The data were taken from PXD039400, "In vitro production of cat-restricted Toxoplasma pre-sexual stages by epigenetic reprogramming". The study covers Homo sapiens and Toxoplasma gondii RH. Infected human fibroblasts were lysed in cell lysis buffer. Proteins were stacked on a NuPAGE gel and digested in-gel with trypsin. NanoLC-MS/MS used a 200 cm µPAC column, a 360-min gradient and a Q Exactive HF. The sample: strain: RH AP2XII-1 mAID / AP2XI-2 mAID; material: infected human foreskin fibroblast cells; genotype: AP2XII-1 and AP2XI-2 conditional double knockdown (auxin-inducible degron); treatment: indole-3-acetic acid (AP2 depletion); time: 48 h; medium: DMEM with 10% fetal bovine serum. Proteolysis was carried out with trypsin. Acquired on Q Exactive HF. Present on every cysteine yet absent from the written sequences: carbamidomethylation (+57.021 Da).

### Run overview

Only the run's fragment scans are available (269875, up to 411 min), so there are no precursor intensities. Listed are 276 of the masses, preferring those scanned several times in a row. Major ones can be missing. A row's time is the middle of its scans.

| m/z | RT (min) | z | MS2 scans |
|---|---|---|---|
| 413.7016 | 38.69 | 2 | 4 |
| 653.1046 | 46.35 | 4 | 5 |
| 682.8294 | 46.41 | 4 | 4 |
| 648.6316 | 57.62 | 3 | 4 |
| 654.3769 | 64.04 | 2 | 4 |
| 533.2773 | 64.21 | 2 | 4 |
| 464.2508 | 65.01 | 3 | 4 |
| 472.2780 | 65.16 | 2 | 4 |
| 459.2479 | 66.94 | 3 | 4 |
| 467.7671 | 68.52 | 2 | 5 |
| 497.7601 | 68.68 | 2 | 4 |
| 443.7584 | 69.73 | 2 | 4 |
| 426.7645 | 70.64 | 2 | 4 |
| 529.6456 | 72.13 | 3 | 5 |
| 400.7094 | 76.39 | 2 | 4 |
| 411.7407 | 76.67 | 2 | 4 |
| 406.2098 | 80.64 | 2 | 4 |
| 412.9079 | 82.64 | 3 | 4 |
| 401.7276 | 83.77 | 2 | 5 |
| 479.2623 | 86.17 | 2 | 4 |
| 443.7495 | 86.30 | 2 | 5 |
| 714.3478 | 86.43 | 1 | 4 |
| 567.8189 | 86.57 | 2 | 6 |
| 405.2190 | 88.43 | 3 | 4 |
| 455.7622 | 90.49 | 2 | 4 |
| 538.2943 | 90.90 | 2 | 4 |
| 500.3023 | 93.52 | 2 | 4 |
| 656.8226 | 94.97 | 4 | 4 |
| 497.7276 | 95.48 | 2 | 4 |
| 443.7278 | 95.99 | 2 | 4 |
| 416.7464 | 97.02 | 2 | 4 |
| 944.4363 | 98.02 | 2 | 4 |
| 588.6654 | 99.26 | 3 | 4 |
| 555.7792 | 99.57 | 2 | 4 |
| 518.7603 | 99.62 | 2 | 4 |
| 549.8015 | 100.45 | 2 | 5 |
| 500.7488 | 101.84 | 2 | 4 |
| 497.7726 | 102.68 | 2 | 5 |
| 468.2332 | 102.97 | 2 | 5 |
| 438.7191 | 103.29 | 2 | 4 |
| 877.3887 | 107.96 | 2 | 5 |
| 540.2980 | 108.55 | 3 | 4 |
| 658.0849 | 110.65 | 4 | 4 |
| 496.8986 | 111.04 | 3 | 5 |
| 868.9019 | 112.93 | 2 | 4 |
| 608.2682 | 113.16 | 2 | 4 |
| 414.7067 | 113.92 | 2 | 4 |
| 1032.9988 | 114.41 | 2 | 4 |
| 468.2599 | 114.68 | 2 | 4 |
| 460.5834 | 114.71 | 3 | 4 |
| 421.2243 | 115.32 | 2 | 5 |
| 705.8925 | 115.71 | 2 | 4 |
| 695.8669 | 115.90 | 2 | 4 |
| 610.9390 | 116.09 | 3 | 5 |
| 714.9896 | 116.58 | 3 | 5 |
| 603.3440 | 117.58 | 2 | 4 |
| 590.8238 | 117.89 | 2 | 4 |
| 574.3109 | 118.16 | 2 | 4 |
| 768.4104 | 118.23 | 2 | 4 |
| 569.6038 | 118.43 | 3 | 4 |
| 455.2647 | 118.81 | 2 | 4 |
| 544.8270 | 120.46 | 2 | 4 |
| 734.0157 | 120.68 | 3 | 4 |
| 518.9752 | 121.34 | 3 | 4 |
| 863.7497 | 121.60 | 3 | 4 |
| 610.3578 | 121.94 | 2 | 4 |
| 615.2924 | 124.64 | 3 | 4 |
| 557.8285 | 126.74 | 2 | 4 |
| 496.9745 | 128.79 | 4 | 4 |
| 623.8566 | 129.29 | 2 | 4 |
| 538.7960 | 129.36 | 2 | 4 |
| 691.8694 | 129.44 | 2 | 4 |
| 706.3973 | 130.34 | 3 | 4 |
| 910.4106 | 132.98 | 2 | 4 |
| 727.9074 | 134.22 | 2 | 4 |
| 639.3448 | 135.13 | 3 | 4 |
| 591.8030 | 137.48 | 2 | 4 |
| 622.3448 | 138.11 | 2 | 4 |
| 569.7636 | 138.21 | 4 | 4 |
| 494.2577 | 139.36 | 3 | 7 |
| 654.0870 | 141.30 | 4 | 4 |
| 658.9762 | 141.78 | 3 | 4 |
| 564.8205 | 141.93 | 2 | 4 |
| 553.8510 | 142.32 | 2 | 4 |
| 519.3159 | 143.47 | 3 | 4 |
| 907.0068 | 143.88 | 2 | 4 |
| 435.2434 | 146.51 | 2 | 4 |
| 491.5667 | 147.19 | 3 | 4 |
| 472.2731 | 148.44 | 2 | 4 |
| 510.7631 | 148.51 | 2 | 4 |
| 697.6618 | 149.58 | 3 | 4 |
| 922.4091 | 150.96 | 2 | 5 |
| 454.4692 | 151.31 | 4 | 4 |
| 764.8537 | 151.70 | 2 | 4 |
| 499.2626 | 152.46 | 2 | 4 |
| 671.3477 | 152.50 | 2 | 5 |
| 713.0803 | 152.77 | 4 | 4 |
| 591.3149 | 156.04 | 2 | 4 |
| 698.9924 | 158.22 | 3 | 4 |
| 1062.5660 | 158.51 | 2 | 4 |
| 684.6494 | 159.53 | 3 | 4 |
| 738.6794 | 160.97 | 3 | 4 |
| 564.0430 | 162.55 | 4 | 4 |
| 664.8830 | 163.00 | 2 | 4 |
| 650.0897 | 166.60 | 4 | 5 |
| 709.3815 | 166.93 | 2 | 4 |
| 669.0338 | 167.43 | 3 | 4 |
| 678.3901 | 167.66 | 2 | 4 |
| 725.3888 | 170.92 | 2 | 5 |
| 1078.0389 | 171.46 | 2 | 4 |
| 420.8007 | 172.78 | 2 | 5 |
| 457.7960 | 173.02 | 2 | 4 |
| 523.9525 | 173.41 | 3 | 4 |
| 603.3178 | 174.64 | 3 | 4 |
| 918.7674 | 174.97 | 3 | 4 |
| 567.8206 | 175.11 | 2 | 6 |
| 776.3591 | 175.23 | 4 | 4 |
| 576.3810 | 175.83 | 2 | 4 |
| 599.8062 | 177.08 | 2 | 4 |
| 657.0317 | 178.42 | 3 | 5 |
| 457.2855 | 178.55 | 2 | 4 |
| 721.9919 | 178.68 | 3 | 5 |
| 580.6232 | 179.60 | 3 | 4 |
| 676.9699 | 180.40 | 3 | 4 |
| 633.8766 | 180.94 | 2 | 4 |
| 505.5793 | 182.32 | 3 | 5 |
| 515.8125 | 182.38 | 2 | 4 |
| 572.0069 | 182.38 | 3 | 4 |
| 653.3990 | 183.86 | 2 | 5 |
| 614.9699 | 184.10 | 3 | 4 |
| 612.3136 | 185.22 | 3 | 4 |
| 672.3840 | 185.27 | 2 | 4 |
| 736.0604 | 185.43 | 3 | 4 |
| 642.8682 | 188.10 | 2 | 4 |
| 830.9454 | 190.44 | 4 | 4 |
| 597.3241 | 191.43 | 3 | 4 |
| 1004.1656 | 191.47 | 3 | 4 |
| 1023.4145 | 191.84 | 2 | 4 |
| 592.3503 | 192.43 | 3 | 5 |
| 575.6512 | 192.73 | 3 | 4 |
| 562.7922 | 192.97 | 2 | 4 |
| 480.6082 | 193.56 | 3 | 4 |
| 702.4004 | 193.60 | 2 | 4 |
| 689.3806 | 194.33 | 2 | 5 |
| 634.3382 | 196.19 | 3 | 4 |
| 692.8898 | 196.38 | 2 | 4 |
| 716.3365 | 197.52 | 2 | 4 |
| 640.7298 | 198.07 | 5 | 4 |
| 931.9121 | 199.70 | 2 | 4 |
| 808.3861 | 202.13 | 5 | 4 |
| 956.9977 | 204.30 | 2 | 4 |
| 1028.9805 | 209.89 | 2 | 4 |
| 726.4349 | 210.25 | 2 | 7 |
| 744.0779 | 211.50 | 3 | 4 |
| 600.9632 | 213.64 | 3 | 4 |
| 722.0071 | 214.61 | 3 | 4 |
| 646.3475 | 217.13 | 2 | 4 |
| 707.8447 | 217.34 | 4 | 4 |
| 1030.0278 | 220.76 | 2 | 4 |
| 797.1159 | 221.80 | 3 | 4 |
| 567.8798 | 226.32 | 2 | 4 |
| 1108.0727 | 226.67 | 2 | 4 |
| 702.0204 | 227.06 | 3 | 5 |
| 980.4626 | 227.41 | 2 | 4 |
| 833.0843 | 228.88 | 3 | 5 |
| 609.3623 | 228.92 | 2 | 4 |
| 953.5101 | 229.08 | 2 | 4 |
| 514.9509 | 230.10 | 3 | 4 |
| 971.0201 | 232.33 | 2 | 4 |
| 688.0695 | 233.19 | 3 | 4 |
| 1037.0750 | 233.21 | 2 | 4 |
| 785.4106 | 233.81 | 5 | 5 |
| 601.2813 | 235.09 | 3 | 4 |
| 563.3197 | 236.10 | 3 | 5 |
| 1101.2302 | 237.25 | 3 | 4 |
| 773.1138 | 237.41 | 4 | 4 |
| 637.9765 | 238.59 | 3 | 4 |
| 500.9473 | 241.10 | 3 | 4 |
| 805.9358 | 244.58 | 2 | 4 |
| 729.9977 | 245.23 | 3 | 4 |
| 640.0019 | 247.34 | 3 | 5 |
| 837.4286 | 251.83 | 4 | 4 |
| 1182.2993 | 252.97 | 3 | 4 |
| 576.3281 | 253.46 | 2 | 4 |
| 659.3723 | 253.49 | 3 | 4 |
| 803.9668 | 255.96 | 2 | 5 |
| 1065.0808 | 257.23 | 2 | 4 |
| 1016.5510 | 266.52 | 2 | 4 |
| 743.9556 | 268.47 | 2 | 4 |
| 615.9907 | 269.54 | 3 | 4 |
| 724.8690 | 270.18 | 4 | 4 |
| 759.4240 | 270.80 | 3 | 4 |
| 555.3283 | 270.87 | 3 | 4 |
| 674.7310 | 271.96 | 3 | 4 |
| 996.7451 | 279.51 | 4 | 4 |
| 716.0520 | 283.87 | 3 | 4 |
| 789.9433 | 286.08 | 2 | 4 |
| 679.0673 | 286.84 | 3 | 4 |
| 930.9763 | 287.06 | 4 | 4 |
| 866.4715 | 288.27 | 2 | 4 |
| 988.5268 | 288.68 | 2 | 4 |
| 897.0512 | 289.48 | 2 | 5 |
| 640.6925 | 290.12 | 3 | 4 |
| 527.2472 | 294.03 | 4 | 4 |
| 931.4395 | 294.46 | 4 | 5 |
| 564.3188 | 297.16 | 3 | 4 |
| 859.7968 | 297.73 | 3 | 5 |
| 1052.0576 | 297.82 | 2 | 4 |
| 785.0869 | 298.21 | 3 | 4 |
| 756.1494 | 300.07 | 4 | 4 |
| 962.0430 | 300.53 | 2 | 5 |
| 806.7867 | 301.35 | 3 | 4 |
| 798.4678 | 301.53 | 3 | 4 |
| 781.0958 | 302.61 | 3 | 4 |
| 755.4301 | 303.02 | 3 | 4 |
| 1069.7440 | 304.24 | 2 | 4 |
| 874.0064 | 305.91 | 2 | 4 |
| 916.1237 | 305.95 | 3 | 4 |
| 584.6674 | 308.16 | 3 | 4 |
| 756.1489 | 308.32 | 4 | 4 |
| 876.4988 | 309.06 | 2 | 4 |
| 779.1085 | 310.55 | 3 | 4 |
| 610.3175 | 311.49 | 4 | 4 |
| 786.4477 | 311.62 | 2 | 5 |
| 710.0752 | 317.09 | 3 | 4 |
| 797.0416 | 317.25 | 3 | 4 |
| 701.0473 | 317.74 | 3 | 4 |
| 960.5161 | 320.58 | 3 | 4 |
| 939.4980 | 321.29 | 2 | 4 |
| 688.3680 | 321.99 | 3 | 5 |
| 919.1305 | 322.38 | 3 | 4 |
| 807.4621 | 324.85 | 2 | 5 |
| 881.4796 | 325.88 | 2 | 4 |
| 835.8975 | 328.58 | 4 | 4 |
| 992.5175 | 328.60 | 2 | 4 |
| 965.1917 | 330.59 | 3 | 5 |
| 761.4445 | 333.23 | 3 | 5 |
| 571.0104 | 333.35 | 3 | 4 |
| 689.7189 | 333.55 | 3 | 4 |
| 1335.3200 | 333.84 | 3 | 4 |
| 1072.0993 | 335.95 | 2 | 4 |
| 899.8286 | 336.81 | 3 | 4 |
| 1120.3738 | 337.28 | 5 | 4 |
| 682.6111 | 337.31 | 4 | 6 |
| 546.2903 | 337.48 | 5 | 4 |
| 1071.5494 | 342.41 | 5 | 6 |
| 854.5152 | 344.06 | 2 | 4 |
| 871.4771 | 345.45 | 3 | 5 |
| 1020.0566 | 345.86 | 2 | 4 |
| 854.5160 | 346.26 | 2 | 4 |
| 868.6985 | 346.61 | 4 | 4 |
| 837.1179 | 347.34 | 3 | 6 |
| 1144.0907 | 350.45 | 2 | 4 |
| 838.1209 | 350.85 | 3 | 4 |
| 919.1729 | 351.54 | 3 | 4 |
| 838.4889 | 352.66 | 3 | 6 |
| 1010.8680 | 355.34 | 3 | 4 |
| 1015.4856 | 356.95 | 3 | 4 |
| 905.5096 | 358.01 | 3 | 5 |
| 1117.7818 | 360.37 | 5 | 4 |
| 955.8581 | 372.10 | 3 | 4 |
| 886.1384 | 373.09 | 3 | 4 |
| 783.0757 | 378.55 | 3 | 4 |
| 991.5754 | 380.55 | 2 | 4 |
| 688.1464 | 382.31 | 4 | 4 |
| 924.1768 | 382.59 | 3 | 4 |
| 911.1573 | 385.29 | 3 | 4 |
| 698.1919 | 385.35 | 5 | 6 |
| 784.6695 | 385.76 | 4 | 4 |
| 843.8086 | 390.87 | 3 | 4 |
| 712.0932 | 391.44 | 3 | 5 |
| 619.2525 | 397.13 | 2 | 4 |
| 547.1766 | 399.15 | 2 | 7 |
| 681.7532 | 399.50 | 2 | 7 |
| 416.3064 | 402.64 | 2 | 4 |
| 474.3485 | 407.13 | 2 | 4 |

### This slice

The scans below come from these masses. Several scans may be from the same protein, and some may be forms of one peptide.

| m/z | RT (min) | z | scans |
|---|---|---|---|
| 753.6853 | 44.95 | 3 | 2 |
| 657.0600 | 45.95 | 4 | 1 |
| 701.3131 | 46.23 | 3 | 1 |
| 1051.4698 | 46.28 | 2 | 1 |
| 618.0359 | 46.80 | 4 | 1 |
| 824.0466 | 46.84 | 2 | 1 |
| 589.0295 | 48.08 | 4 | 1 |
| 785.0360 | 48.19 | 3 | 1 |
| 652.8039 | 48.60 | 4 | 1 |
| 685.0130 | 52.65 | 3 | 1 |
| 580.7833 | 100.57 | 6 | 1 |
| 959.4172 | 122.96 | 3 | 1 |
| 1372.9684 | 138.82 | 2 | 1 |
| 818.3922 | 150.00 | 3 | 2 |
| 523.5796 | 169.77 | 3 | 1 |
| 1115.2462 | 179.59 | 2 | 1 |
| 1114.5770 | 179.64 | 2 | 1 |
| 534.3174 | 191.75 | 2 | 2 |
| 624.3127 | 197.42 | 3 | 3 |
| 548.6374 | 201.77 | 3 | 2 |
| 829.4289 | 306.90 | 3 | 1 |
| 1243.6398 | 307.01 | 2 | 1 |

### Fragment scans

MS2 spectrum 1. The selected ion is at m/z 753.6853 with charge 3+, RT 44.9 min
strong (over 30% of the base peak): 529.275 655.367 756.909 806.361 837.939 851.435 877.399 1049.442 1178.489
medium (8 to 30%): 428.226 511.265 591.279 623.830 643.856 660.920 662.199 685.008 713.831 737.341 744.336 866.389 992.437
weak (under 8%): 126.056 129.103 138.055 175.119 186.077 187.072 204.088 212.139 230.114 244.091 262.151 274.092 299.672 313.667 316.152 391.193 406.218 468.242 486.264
Peak labels: 175.119 [y(1)] | 187.072 [int. EG] | 230.114 [int. QT] | 244.091 [int. GDA] | 262.151 [y(2)] | 313.667 [b(6)++] | 316.152 [int. VDT] | 391.193 [y(3)] | 428.226 [b(4)] | 468.242 [b(9)-NH3++] | 511.265 [b(5)-H2O] | 529.275 [b(5)] | 591.279 [y(5)] | 806.361 [y(7)] | 851.435 [b(8)] | 877.399 [y(8)] | 992.437 [y(9)] | 1049.442 [y(10)] | 1178.489 [y(11)]
Peptide candidates:
1. RGVDTPPQTQEGDASQAEESR via the M+1 peak 99%
From: Uncharacterized protein (TGVEG_221870, V5B2M2, Toxoplasma gondii)

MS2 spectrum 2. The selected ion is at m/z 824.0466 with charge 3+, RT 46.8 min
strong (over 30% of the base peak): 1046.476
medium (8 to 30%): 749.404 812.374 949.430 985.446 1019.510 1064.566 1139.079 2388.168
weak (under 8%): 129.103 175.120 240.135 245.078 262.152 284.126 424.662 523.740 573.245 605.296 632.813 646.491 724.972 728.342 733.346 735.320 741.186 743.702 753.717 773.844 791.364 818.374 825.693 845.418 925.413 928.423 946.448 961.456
Peak labels: 175.120 [y(1)] | 262.152 [y(2)] | 284.126 [b(3)-NH3] | 523.740 [y(10)++] | 605.296 [y(5)] | 735.320 [b(7)-NH3] | 791.364 [y(7)] | 949.430 [y(9)] | 1046.476 [y(10)]
Peptide candidates:
1. QATGEQHVEEDAKPSAADVDESR via the M+1 peak 90%
From: Uncharacterized protein (TGVEG_221870, V5B2M2, Toxoplasma gondii)

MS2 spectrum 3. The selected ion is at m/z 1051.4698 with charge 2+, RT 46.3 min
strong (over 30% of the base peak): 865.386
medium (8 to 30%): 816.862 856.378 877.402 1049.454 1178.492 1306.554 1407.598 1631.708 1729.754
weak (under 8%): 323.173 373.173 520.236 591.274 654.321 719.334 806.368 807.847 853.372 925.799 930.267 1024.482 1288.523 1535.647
Peak labels: 323.173 [int. PPQ] | 373.173 [b(4)] | 520.236 [y(4)] | 591.274 [y(5)] | 719.334 [y(6)] | 806.368 [y(7)] | 807.847 [y(15)-H2O++] | 816.862 [y(15)++] | 856.378 [y(16)-H2O++] | 865.386 [y(16)++] | 877.402 [y(8)] | 1049.454 [y(10)] | 1178.492 [y(11)] | 1306.554 [y(12)] | 1407.598 [y(13)] | 1535.647 [y(14)] | 1729.754 [y(16)]
Peptide candidates:
1. GVDTPPQTQEGDASQAEESR 99%
From: Uncharacterized protein (TGVEG_221870, V5B2M2, Toxoplasma gondii)

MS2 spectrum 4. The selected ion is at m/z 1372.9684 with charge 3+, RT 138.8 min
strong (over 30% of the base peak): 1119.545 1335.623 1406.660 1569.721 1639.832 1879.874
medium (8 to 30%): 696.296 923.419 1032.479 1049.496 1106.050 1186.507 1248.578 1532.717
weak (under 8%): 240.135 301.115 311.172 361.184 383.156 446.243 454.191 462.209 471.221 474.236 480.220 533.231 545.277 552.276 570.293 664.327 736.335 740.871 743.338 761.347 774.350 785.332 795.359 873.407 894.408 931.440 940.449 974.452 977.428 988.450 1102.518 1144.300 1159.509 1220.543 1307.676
Peak labels: 240.135 [int. PAA] | 301.115 [b(3)] | 311.172 [int. PAAA] | 361.184 [y(3)] | 383.156 [b(4)-NH3] | 454.191 [b(5)-NH3] | 462.209 [y(8)++] | 471.221 [b(5)] | 474.236 [int. PAAAY] | 480.220 [int. PSHGT] | 533.231 [y(5)] | 552.276 [b(6)-H2O] | 570.293 [b(6)] | 696.296 [y(6)] | 774.350 [b(16)-NH3++] | 795.359 [y(7)] | 873.407 [b(9)-H2O] | 923.419 [y(8)] | 931.440 [b(10)-NH3] | 940.449 [y(18)++] | 974.452 [b(19)++] | 1032.479 [b(11)-NH3] | 1049.496 [b(11)] | 1102.518 [y(10)-NH3] | 1119.545 [y(10)] | 1248.578 [y(11)] | 1335.623 [y(12)] | 1406.660 [y(13)] | 1569.721 [y(14)] | 1879.874 [y(18)]
Peptide candidates:
1. QGDVAVPSHGTPPGYTYGYASEPAAAYASEPVQVYGDGER via the M+3 peak 90%
From: Uncharacterized protein (TGVEG_221870, V5B2M2, Toxoplasma gondii)

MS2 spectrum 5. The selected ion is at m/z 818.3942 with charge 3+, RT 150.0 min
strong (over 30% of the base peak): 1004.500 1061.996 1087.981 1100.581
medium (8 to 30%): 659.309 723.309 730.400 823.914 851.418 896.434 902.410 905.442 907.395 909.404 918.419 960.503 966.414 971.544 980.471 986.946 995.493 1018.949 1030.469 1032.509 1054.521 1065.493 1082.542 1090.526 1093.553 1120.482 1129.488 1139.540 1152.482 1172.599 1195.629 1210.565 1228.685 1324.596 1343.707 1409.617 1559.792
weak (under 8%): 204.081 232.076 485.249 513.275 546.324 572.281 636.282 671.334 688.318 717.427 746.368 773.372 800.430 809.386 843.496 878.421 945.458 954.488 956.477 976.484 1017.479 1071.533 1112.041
Peak labels: 204.081 [a(2)] | 232.076 [b(2)] | 730.400 [y(6)] | 823.914 [y(14)++] | 843.496 [y(7)] | 896.434 [y(15)-H2O++] | 905.442 [y(15)++] | 971.544 [y(8)] | 995.493 [y(17)-H2O++] | 1004.500 [y(17)++] | 1018.949 [b(18)++] | 1061.996 [y(18)++] | 1100.581 [y(9)] | 1228.685 [y(10)] | 1343.707 [y(11)] | 1559.792 [y(13)]
Peptide candidates:
1. CAVDPTYSSEDKEQLEALIER 99%
From: Uncharacterized protein (TGVEG_221870, V5B2M2, Toxoplasma gondii)

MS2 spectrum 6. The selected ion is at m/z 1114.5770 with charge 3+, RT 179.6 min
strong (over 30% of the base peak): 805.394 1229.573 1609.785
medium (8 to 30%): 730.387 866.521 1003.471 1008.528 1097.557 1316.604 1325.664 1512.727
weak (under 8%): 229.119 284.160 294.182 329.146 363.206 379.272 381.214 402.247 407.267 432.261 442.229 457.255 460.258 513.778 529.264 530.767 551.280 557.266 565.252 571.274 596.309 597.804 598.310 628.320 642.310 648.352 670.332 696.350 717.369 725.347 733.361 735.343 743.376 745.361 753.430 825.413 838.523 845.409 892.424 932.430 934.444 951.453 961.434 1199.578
Peak labels: 229.119 [b(2)] | 284.160 [int. PVS] | 294.182 [int. PPV] | 329.146 [int. DAAA] | 381.214 [int. PPVS] | 402.247 [y(3)] | 407.267 [int. PPVL] | 460.258 [int. PPPPA] | 551.280 [int. PPAVAD] | 571.274 [y(5)-NH3] | 642.310 [y(6)-NH3] | 730.387 [y(7)] | 805.394 [y(16)++] | 845.409 [y(8)] | 932.430 [y(9)] | 1003.471 [y(10)] | 1008.528 [y(20)++] | 1229.573 [y(12)] | 1316.604 [y(13)] | 1325.664 [b(14)] | 1512.727 [y(15)] | 1609.785 [y(16)]
Peptide candidates:
1. DLPPAVADSPPPPAPPVLPPVSPEASDAAADVQR via the M+1 peak 90%
From: Uncharacterized protein (TGVEG_221870, V5B2M2, Toxoplasma gondii)

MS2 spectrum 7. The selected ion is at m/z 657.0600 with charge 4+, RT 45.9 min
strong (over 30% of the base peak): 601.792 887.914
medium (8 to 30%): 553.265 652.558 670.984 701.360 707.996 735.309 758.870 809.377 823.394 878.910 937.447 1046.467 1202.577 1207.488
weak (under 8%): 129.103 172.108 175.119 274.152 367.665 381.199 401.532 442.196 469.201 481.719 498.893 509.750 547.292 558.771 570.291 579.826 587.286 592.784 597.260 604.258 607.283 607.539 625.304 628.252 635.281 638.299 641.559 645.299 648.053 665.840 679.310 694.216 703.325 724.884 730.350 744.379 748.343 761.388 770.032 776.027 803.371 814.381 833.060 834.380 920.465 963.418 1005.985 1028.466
Peak labels: 172.108 [a(2)] | 175.119 [y(1)] | 274.152 [y(4)++] | 367.665 [b(7)-H2O++] | 381.199 [y(6)++] | 401.532 [y(11)+++] | 442.196 [int. PSAAD] | 469.201 [b(5)-H2O] | 481.719 [b(9)-H2O++] | 509.750 [y(9)++] | 547.292 [y(4)] | 553.265 [y(10)++] | 592.784 [y(11)-H2O++] | 597.260 [b(6)-H2O] | 601.792 [y(11)++] | 607.283 [y(22)++++] | 607.539 [y(22)++++ isotope] | 625.304 [y(17)+++] | 645.299 [y(5)-NH3] | 652.558 [parent-H2O++++] | 665.840 [y(12)++] | 670.984 [y(18)+++] | 701.360 [y(13)++] | 703.325 [b(13)-H2O++] | 735.309 [b(7)-NH3] | 758.870 [y(14)++] | 761.388 [y(6)] | 809.377 [y(22)+++] | 814.381 [y(15)-H2O++] | 823.394 [y(15)++] | 833.060 [y(23)+++] | 834.380 [b(8)-NH3] | 878.910 [y(16)-H2O++] | 887.914 [y(16)++] | 937.447 [y(17)++] | 963.418 [b(9)-NH3] | 1005.985 [y(18)++] | 1202.577 [y(11)] | 1207.488 [b(11)-NH3]
Peptide candidates:
1. QATGEQHVEEDAKPSAADVDESRR 99%
From: Uncharacterized protein (TGVEG_221870, V5B2M2, Toxoplasma gondii)

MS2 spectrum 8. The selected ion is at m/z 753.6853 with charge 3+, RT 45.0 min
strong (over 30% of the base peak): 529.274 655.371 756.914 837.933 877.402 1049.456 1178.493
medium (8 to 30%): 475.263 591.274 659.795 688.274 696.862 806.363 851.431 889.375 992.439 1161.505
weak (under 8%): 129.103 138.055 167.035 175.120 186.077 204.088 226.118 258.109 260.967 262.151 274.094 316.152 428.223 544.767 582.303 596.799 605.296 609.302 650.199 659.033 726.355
Peak labels: 175.120 [y(1)] | 226.118 [int. PQ] | 258.109 [int. QE] | 262.151 [y(2)] | 316.152 [int. VDT] | 428.223 [b(4)] | 529.274 [b(5)] | 591.274 [y(5)] | 605.296 [b(11)++] | 609.302 [b(6)-NH3] | 806.363 [y(7)] | 851.431 [b(8)] | 877.402 [y(8)] | 992.439 [y(9)] | 1049.456 [y(10)] | 1178.493 [y(11)]
Peptide candidates:
1. RGVDTPPQTQEGDASQAEESR via the M+1 peak 99%
From: Uncharacterized protein (TGVEG_221870, V5B2M2, Toxoplasma gondii)

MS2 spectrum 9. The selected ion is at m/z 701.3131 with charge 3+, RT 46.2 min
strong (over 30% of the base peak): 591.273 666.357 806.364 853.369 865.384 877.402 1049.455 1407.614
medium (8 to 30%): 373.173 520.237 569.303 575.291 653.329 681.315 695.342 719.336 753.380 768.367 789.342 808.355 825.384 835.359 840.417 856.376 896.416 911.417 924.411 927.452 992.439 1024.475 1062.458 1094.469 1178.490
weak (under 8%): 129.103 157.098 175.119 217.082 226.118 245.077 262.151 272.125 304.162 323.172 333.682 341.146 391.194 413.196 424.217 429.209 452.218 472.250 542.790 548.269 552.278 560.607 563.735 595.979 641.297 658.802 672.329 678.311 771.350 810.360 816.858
Same neutral mass as scan 3, at another charge and at about the same time. Shared peaks include scan 3's y(6), y(7), y(8), y(10), y(11), y(13), y(15)++ and y(16)++.
Peak labels: 129.103 [a(2)] | 157.098 [b(2)] | 175.119 [y(1)] | 217.082 [int. DT] | 226.118 [int. PQ] | 262.151 [y(2)] | 272.125 [b(3)] | 323.172 [int. PPQ] | 373.173 [b(4)] | 391.194 [y(3)] | 424.217 [int. TPPQ] | 452.218 [b(5)-H2O] | 520.237 [y(4)] | 552.278 [int. PPQTQ] | 591.273 [y(5)] | 678.311 [b(7)-NH3] | 695.342 [b(7)] | 719.336 [y(6)] | 789.342 [y(7)-NH3] | 806.364 [y(7)] | 808.355 [y(15)-NH3++] | 816.858 [y(15)++] | 856.376 [y(16)-H2O++] | 865.384 [y(16)++] | 877.402 [y(8)] | 992.439 [y(9)] | 1049.455 [y(10)] | 1178.490 [y(11)] | 1407.614 [y(13)]
Peptide candidates:
1. GVDTPPQTQEGDASQAEESR 99%
From: Uncharacterized protein (TGVEG_221870, V5B2M2, Toxoplasma gondii)
Likely co-fragmented peptide: LPSSSTTNASPPKHDPPCSSSPPPAER/4 at m/z 701.09, with 304.162 [y(2)] | 472.250 [y(4)] | 569.303 [y(5)] | 666.357 [y(6)] | 927.452 [y(9)]

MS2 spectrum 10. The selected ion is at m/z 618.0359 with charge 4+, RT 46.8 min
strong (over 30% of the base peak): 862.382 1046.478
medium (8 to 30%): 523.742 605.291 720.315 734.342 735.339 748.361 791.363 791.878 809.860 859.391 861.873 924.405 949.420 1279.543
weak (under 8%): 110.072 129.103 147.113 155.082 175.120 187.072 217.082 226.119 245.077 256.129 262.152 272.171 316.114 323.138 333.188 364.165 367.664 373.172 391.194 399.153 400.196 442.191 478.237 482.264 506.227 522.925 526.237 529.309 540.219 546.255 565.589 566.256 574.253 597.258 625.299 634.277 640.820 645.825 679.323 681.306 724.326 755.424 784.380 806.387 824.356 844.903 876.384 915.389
Compared with scan 7, the neutral mass is about 156.10 Da lighter. Recurring here: that scan's y(1). Shifted by that mass, divided by the ion's charge: scan 7's y(4) to 391.194 (y(3) here), y(6) to 605.291 (y(5) here), y(11) to 1046.478 (y(10) here), y(11)++ to 523.742 (y(10)++ here), y(16)++ to 809.860 (y(15)++ here).
Peak labels: 110.072 [immonium H] | 175.120 [y(1)] | 187.072 [int. GE] | 217.082 [int. ES] | 245.077 [int. ED] | 256.129 [int. PSA] | 262.152 [y(2)] | 316.114 [int. EDA] | 367.664 [b(7)-H2O++] | 391.194 [y(3)] | 442.191 [int. PSAAD] | 506.227 [y(4)] | 523.742 [y(10)++] | 597.258 [b(6)-H2O] | 605.291 [y(5)] | 720.315 [y(6)] | 791.363 [y(7)] | 809.860 [y(15)++] | 859.391 [y(16)++] | 862.382 [y(8)] | 924.405 [b(18)-NH3++] | 949.420 [y(9)] | 1046.478 [y(10)]
Peptide candidates:
1. QATGEQHVEEDAKPSAADVDESR 99%
From: Uncharacterized protein (TGVEG_221870, V5B2M2, Toxoplasma gondii)

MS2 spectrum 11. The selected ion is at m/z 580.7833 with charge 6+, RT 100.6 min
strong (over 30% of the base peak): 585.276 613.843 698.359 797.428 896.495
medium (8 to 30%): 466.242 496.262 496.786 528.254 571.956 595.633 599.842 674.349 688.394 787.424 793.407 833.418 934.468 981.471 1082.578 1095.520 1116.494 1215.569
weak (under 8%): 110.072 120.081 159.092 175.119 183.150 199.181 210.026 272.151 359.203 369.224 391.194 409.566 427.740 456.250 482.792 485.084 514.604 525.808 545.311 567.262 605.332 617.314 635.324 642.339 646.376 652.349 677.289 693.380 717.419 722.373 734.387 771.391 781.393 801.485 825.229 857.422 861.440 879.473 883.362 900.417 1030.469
Peak labels: 110.072 [immonium H] | 120.081 [immonium F] | 159.092 [immonium W] | 175.119 [y(1)] | 359.203 [y(3)] | 391.194 [y(7)++] | 409.566 [b(11)+++] | 496.262 [y(4)] | 496.786 [b(9)++] | 514.604 [b(13)+++] | 545.311 [b(10)++] | 571.956 [b(15)+++] | 595.633 [b(16)+++] | 605.332 [b(11)-NH3++] | 613.843 [b(11)++] | 635.324 [y(6)-NH3] | 652.349 [y(6)] | 698.359 [b(12)-NH3++] | 771.391 [b(13)++] | 781.393 [y(7)] | 857.422 [b(15)++] | 879.473 [b(8)] | 900.417 [b(25)+++] | 981.471 [y(9)] | 1095.520 [y(10)] | 1215.569 [y(11)-NH3]
Peptide candidates:
1. RDPVRPSALPHWEGDAFASSAHNAEEGVHSPR 90%
From: Uncharacterized protein (TGVEG_221870, V5B2M2, Toxoplasma gondii)

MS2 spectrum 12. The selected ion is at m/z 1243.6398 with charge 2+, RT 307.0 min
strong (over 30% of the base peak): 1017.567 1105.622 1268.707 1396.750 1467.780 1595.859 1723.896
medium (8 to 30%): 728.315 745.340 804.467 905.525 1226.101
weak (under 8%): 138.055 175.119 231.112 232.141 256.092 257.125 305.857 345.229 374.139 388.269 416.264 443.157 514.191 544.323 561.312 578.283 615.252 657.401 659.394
Peak labels: 175.119 [y(1)] | 232.141 [y(2)] | 257.125 [int. QQ] | 345.229 [y(3)] | 374.139 [b(3)-NH3] | 416.264 [y(4)] | 544.323 [y(5)] | 657.401 [y(6)] | 745.340 [b(7)-H2O] | 804.467 [y(7)] | 905.525 [y(8)] | 1105.622 [y(10)] | 1268.707 [y(11)] | 1396.750 [y(12)] | 1467.780 [y(13)] | 1595.859 [y(14)] | 1723.896 [y(15)]
Peptide candidates:
1. QFDSATLQQAQYSLTFLQALGR 99%
From: Uncharacterized protein (TGVEG_221870, V5B2M2, Toxoplasma gondii)

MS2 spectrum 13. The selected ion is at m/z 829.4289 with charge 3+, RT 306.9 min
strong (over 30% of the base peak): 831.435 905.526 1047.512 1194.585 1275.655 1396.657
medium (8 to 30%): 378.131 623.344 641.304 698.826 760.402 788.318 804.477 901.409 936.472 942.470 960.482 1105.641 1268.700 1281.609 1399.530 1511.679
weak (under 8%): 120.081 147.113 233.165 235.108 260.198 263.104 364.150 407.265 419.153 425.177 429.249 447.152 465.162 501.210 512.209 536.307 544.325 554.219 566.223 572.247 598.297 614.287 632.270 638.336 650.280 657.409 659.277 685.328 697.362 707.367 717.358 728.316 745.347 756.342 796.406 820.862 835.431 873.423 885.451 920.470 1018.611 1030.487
Same neutral mass as scan 12, at another charge and at about the same time. The peaks in common include scan 12's y(5), y(6), y(7), y(8), y(10) and y(11).
Peak labels: 120.081 [immonium F] | 544.325 [y(5)] | 632.270 [b(6)-H2O] | 650.280 [b(6)] | 657.409 [y(6)] | 804.477 [y(7)] | 873.423 [b(8)-H2O] | 905.526 [y(8)] | 1018.611 [y(9)] | 1105.641 [y(10)] | 1268.700 [y(11)]
Peptide candidates:
1. QFDSATLQQAQYSLTFLQALGR 90%
From: Uncharacterized protein (TGVEG_221870, V5B2M2, Toxoplasma gondii)

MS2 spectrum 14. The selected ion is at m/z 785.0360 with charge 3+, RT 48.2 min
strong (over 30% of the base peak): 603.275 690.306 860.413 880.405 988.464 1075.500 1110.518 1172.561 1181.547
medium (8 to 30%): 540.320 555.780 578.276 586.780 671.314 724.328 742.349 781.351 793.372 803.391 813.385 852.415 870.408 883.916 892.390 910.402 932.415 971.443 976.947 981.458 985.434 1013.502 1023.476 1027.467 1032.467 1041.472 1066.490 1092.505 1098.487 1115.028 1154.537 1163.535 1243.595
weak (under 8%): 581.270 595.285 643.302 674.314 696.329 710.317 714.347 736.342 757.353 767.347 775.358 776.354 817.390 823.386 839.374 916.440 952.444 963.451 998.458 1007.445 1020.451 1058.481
Peak labels: 578.276 [y(11)-NH3++] | 586.780 [y(11)++] | 603.275 [y(5)] | 674.314 [b(13)-H2O++] | 690.306 [y(6)] | 696.329 [a(7)] | 724.328 [b(7)] | 767.347 [b(15)-NH3++] | 803.391 [y(7)] | 823.386 [b(16)-H2O++] | 852.415 [b(8)] | 860.413 [y(8)] | 883.916 [y(16)++] | 963.451 [b(9)-H2O] | 971.443 [y(9)-NH3] | 976.947 [y(18)++] | 981.458 [b(9)] | 988.464 [y(9)] | 1023.476 [b(20)-H2O++] | 1032.467 [b(20)++] | 1041.472 [y(19)++] | 1058.481 [y(10)-NH3] | 1075.500 [y(10)] | 1092.505 [b(10)-H2O] | 1110.518 [b(10)] | 1154.537 [y(11)-H2O] | 1163.535 [b(11)-H2O] | 1172.561 [y(11)] | 1181.547 [b(11)] | 1243.595 [y(12)]
Peptide candidates:
1. SAIEGEHKEEAPSQGLSPESDR 99%
From: Uncharacterized protein (TGVEG_221870, V5B2M2, Toxoplasma gondii)

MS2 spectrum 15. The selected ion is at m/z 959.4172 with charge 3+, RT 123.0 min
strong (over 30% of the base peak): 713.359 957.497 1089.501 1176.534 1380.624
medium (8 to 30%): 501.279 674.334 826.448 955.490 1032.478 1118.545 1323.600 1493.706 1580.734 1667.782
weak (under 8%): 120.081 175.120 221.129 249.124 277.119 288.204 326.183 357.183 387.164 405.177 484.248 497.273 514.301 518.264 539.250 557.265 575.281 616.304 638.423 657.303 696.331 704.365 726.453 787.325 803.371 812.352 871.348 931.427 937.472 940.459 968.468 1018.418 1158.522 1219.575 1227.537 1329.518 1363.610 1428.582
Peak labels: 120.081 [immonium F] | 175.120 [y(1)] | 249.124 [a(2)] | 277.119 [b(2)] | 326.183 [y(3)-NH3] | 357.183 [y(7)++] | 484.248 [y(5)-NH3] | 501.279 [y(5)] | 539.250 [int. PDASPA] | 616.304 [y(6)] | 696.331 [y(7)-NH3] | 713.359 [y(7)] | 826.448 [y(8)] | 871.348 [b(14)-NH3++] | 937.472 [y(9)-H2O] | 955.490 [y(9)] | 1118.545 [y(10)] | 1219.575 [y(11)] | 1329.518 [b(10)] | 1428.582 [b(11)]
Peptide candidates:
1. EFFSEECRDEVNDTYELPDASPAR 90%
From: Uncharacterized protein (TGVEG_221870, V5B2M2, Toxoplasma gondii)

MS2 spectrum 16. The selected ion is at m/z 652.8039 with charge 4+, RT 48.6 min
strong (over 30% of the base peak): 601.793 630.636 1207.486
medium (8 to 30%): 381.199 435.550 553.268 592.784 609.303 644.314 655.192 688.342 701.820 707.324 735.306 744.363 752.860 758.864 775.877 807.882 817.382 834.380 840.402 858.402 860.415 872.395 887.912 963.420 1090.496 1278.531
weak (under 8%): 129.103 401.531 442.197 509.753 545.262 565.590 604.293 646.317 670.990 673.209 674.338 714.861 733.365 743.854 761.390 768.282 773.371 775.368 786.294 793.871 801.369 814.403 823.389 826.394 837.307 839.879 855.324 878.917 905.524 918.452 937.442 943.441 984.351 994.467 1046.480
Compared with scan 7, the neutral mass is about 17.02 Da lighter. Recurring here: scan 7's y(10)++, y(11)++, y(11)+++, y(14)++, y(15)++, y(16)++, y(17)++ and y(18)+++.
Peak labels: 381.199 [y(6)++] | 401.531 [y(11)+++] | 442.197 [int. PSAAD] | 509.753 [y(9)++] | 553.268 [y(10)++] | 592.784 [y(11)-H2O++] | 601.793 [y(11)++] | 644.314 [y(5)-H2O] | 670.990 [y(18)+++] | 735.306 [b(7)] | 744.363 [y(6)-NH3] | 758.864 [y(14)++] | 761.390 [y(6)] | 823.389 [y(15)++] | 834.380 [b(8)] | 858.402 [y(7)-H2O] | 878.917 [y(16)-H2O++] | 887.912 [y(16)++] | 937.442 [y(17)++] | 963.420 [b(9)] | 1207.486 [b(11)] | 1278.531 [b(12)]
Peptide candidates:
1. (-17.03)-QATGEQHVEEDAKPSAADVDESRR 90%
From: Uncharacterized protein (TGVEG_221870, V5B2M2, Toxoplasma gondii)

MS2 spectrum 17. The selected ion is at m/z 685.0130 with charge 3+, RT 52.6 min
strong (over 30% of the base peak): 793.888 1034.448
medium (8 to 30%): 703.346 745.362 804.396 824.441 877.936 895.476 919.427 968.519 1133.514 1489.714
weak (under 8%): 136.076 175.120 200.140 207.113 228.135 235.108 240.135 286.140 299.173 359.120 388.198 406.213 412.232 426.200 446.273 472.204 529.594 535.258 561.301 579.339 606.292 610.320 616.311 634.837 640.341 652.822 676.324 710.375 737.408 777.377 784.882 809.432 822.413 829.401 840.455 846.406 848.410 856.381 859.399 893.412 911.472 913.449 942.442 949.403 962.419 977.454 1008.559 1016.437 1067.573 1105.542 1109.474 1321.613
Peak labels: 175.120 [y(1)] | 200.140 [a(2)] | 228.135 [b(2)] | 240.135 [int. APA] | 286.140 [int. DAV] | 299.173 [b(3)] | 446.273 [y(4)] | 561.301 [y(5)] | 610.320 [int. PPASEK] | 676.324 [y(6)] | 745.362 [y(14)++] | 777.377 [y(7)] | 784.882 [y(15)-H2O++] | 793.888 [y(15)++] | 804.396 [b(16)++] | 829.401 [y(16)++] | 848.410 [y(8)] | 877.936 [y(17)++] | 913.449 [y(18)++] | 977.454 [y(9)] | 1105.542 [y(10)] | 1321.613 [y(12)] | 1489.714 [y(14)]
Peptide candidates:
1. NLAPAPPASEKEATDDAVTR 99%
From: Uncharacterized protein (TGVEG_221870, V5B2M2, Toxoplasma gondii)
Likely co-fragmented peptide: TTTVGASIDIHQK/2 at m/z 685.87, with 412.232 [y(3)] | 640.341 [y(5)] | 840.455 [y(7)] | 968.519 [y(9)]

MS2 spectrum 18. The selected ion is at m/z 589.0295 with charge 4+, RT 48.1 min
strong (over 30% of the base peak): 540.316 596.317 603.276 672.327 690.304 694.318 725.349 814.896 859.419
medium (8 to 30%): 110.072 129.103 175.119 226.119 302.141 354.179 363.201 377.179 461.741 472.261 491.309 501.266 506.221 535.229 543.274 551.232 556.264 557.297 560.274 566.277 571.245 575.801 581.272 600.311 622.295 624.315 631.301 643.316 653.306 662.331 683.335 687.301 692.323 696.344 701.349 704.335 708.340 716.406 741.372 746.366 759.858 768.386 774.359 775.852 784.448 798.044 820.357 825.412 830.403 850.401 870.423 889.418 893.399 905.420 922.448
Peak labels: 110.072 [immonium H] | 175.119 [y(1)] | 302.141 [y(5)++] | 377.179 [y(3)] | 506.221 [y(4)] | 603.276 [y(5)] | 622.295 [y(12)++] | 690.304 [y(6)] | 775.852 [b(15)++]
Peptide candidates:
1. SAIEGEHKEEAPSQGLSPESDR 90%
From: Uncharacterized protein (TGVEG_221870, V5B2M2, Toxoplasma gondii)

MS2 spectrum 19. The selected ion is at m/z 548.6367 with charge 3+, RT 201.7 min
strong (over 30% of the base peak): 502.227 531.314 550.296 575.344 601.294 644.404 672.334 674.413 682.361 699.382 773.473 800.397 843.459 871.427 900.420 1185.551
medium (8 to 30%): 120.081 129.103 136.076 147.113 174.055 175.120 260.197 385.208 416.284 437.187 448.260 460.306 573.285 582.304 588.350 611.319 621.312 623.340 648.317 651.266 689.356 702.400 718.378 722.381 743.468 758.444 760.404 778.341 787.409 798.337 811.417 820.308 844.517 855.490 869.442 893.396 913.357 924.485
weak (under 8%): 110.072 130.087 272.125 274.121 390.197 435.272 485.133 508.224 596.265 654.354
Peak labels: 129.103 [y(1)-H2O] | 130.087 [y(1)-NH3] | 147.113 [y(1)] | 260.197 [y(2)] | 385.208 [int. AVVD] | 502.227 [b(4)] | 575.344 [y(5)] | 601.294 [b(5)] | 672.334 [b(6)] | 674.413 [y(6)] | 773.473 [y(7)] | 800.397 [b(7)] | 844.517 [y(8)] | 871.427 [b(8)]
Peptide candidates:
1. SREEVAQAVVDSLLK 99%
From: Uncharacterized protein (TGVEG_221870, V5B2M2, Toxoplasma gondii)

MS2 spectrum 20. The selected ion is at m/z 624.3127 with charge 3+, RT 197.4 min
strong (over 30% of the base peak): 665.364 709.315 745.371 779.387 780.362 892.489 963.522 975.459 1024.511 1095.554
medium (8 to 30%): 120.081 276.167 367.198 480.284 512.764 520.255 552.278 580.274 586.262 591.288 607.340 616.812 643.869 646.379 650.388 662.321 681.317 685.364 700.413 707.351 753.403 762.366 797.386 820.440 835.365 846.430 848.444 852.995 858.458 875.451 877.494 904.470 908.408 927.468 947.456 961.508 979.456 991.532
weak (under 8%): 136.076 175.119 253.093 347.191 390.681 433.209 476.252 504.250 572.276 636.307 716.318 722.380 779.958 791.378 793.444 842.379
Peak labels: 120.081 [immonium F] | 347.191 [y(3)] | 390.681 [b(7)++] | 433.209 [int. LGDF] | 552.278 [a(5)] | 580.274 [b(5)] | 607.340 [y(5)] | 709.315 [b(6)] | 722.380 [y(6)] | 762.366 [y(7)-NH3] | 779.387 [y(7)] | 780.362 [b(7)] | 875.451 [y(8)-NH3] | 892.489 [y(8)] | 908.408 [b(8)] | 963.522 [y(9)] | 979.456 [b(9)]
Peptide candidates:
1. AHLEEEAQALGDFLAEK 99%
From: Uncharacterized protein (TGVEG_221870, V5B2M2, Toxoplasma gondii)

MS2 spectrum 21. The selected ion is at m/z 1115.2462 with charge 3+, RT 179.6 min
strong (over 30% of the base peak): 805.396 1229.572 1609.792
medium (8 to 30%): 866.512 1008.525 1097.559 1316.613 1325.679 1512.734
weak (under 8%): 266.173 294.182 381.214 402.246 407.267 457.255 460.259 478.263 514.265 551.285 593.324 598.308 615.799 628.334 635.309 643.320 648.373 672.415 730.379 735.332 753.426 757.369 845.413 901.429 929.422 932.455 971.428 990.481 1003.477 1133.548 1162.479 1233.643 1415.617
Peak labels: 294.182 [int. PPV] | 381.214 [int. PPVS] | 402.246 [y(3)] | 407.267 [int. PPVL] | 460.259 [int. PPPPA] | 478.263 [int. PPVSP] | 551.285 [int. PPAVAD] | 593.324 [b(6)] | 730.379 [y(7)] | 805.396 [y(16)++] | 845.413 [y(8)] | 932.455 [y(9)] | 1003.477 [y(10)] | 1008.525 [y(20)++] | 1229.572 [y(12)] | 1316.613 [y(13)] | 1325.679 [b(14)] | 1512.734 [y(15)] | 1609.792 [y(16)]
Peptide candidates:
1. DLPPAVADSPPPPAPPVLPPVSPEASDAAADVQR via the M+3 peak 90%
From: Uncharacterized protein (TGVEG_221870, V5B2M2, Toxoplasma gondii)

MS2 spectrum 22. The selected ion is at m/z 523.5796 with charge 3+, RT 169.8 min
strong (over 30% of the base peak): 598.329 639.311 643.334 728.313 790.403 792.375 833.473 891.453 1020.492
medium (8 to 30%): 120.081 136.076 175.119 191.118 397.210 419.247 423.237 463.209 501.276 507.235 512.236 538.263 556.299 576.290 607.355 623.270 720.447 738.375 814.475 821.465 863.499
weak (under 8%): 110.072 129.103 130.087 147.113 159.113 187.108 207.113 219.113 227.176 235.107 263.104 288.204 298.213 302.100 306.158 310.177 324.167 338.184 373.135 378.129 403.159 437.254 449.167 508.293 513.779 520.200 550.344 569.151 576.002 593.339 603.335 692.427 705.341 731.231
Peak labels: 110.072 [immonium H] | 120.081 [immonium F] | 175.119 [y(1)] | 306.158 [y(2)] | 338.184 [int. SHL] | 403.159 [b(4)-NH3] | 419.247 [y(3)] | 556.299 [y(4)] | 643.334 [y(5)] | 790.403 [y(6)] | 891.453 [y(7)] | 1020.492 [y(8)]
Peptide candidates:
1. NSFAEETFSHLMR 99%
From: Uncharacterized protein (TGVEG_221870, V5B2M2, Toxoplasma gondii)

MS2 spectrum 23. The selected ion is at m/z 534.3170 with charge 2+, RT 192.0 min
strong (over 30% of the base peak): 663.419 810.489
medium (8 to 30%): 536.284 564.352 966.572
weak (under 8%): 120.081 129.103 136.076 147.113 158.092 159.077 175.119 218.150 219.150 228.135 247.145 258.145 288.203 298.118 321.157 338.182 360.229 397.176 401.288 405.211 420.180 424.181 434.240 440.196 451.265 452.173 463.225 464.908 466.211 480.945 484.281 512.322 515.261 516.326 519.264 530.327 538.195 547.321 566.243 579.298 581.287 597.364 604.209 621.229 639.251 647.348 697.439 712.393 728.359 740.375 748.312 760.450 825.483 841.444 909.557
Peak labels: 120.081 [immonium F] | 136.076 [immonium Y] | 158.092 [y(1)-NH3] | 159.077 [b(2)] | 175.119 [y(1)] | 219.150 [int. VF-CO] | 247.145 [int. VF] | 258.145 [b(3)] | 321.157 [y(2)-NH3] | 338.182 [y(2)] | 360.229 [int. FVL] | 405.211 [b(4)] | 434.240 [y(3)-NH3] | 451.265 [y(3)] | 547.321 [y(4)-NH3] | 564.352 [y(4)] | 663.419 [y(5)] | 810.489 [y(6)] | 909.557 [y(7)] | 966.572 [y(8)]
Peptide candidates:
1. TGVFVLLYR 99%
From: Uncharacterized protein (TGVEG_221870, V5B2M2, Toxoplasma gondii)

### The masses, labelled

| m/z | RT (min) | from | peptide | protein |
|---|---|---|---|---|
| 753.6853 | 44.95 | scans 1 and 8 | RGVDTPPQTQEGDASQAEESR via the M+1 peak | Uncharacterized protein (V5B2M2) |
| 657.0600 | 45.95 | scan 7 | QATGEQHVEEDAKPSAADVDESRR | Uncharacterized protein (V5B2M2) |
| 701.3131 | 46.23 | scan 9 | GVDTPPQTQEGDASQAEESR | Uncharacterized protein (V5B2M2) |
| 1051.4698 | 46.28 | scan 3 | GVDTPPQTQEGDASQAEESR | Uncharacterized protein (V5B2M2) |
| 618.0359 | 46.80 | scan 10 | QATGEQHVEEDAKPSAADVDESR | Uncharacterized protein (V5B2M2) |
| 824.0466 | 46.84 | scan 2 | QATGEQHVEEDAKPSAADVDESR via the M+1 peak | Uncharacterized protein (V5B2M2) |
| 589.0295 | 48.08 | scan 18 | SAIEGEHKEEAPSQGLSPESDR | Uncharacterized protein (V5B2M2) |
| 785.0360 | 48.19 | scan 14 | SAIEGEHKEEAPSQGLSPESDR | Uncharacterized protein (V5B2M2) |
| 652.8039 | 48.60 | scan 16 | (-17.03)-QATGEQHVEEDAKPSAADVDESRR | Uncharacterized protein (V5B2M2) |
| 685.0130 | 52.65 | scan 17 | NLAPAPPASEKEATDDAVTR | Uncharacterized protein (V5B2M2) |
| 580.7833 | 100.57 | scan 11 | RDPVRPSALPHWEGDAFASSAHNAEEGVHSPR | Uncharacterized protein (V5B2M2) |
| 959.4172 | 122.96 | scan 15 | EFFSEECRDEVNDTYELPDASPAR | Uncharacterized protein (V5B2M2) |
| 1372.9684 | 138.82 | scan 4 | QGDVAVPSHGTPPGYTYGYASEPAAAYASEPVQVYGDGER via the M+3 peak | Uncharacterized protein (V5B2M2) |
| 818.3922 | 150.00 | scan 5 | CAVDPTYSSEDKEQLEALIER | Uncharacterized protein (V5B2M2) |
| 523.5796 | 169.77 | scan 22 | NSFAEETFSHLMR | Uncharacterized protein (V5B2M2) |
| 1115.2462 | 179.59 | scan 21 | DLPPAVADSPPPPAPPVLPPVSPEASDAAADVQR via the M+3 peak | Uncharacterized protein (V5B2M2) |
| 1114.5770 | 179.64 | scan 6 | DLPPAVADSPPPPAPPVLPPVSPEASDAAADVQR via the M+1 peak | Uncharacterized protein (V5B2M2) |
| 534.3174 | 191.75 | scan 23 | TGVFVLLYR | Uncharacterized protein (V5B2M2) |
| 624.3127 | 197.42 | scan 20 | AHLEEEAQALGDFLAEK | Uncharacterized protein (V5B2M2) |
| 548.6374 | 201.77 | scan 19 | SREEVAQAVVDSLLK | Uncharacterized protein (V5B2M2) |
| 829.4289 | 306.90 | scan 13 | QFDSATLQQAQYSLTFLQALGR | Uncharacterized protein (V5B2M2) |
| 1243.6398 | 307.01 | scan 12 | QFDSATLQQAQYSLTFLQALGR | Uncharacterized protein (V5B2M2) |

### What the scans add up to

- Scans 1, 2, 3, 4, 5, 6, 7, 8, 9, 10, 11, 12, 13, 14, 15, 16, 17, 18, 19, 20, 21, 22 and 23: 16 peptides of Uncharacterized protein (TGVEG_221870, V5B2M2, Toxoplasma gondii). These scans cover residues 147-180, 251-272, 283-302, 307-327, 510-549, 563-594, 681-689, 699-715, 775-789, 889-910, 913-933, 940-976 and 1031-1054 of its 1373 residues.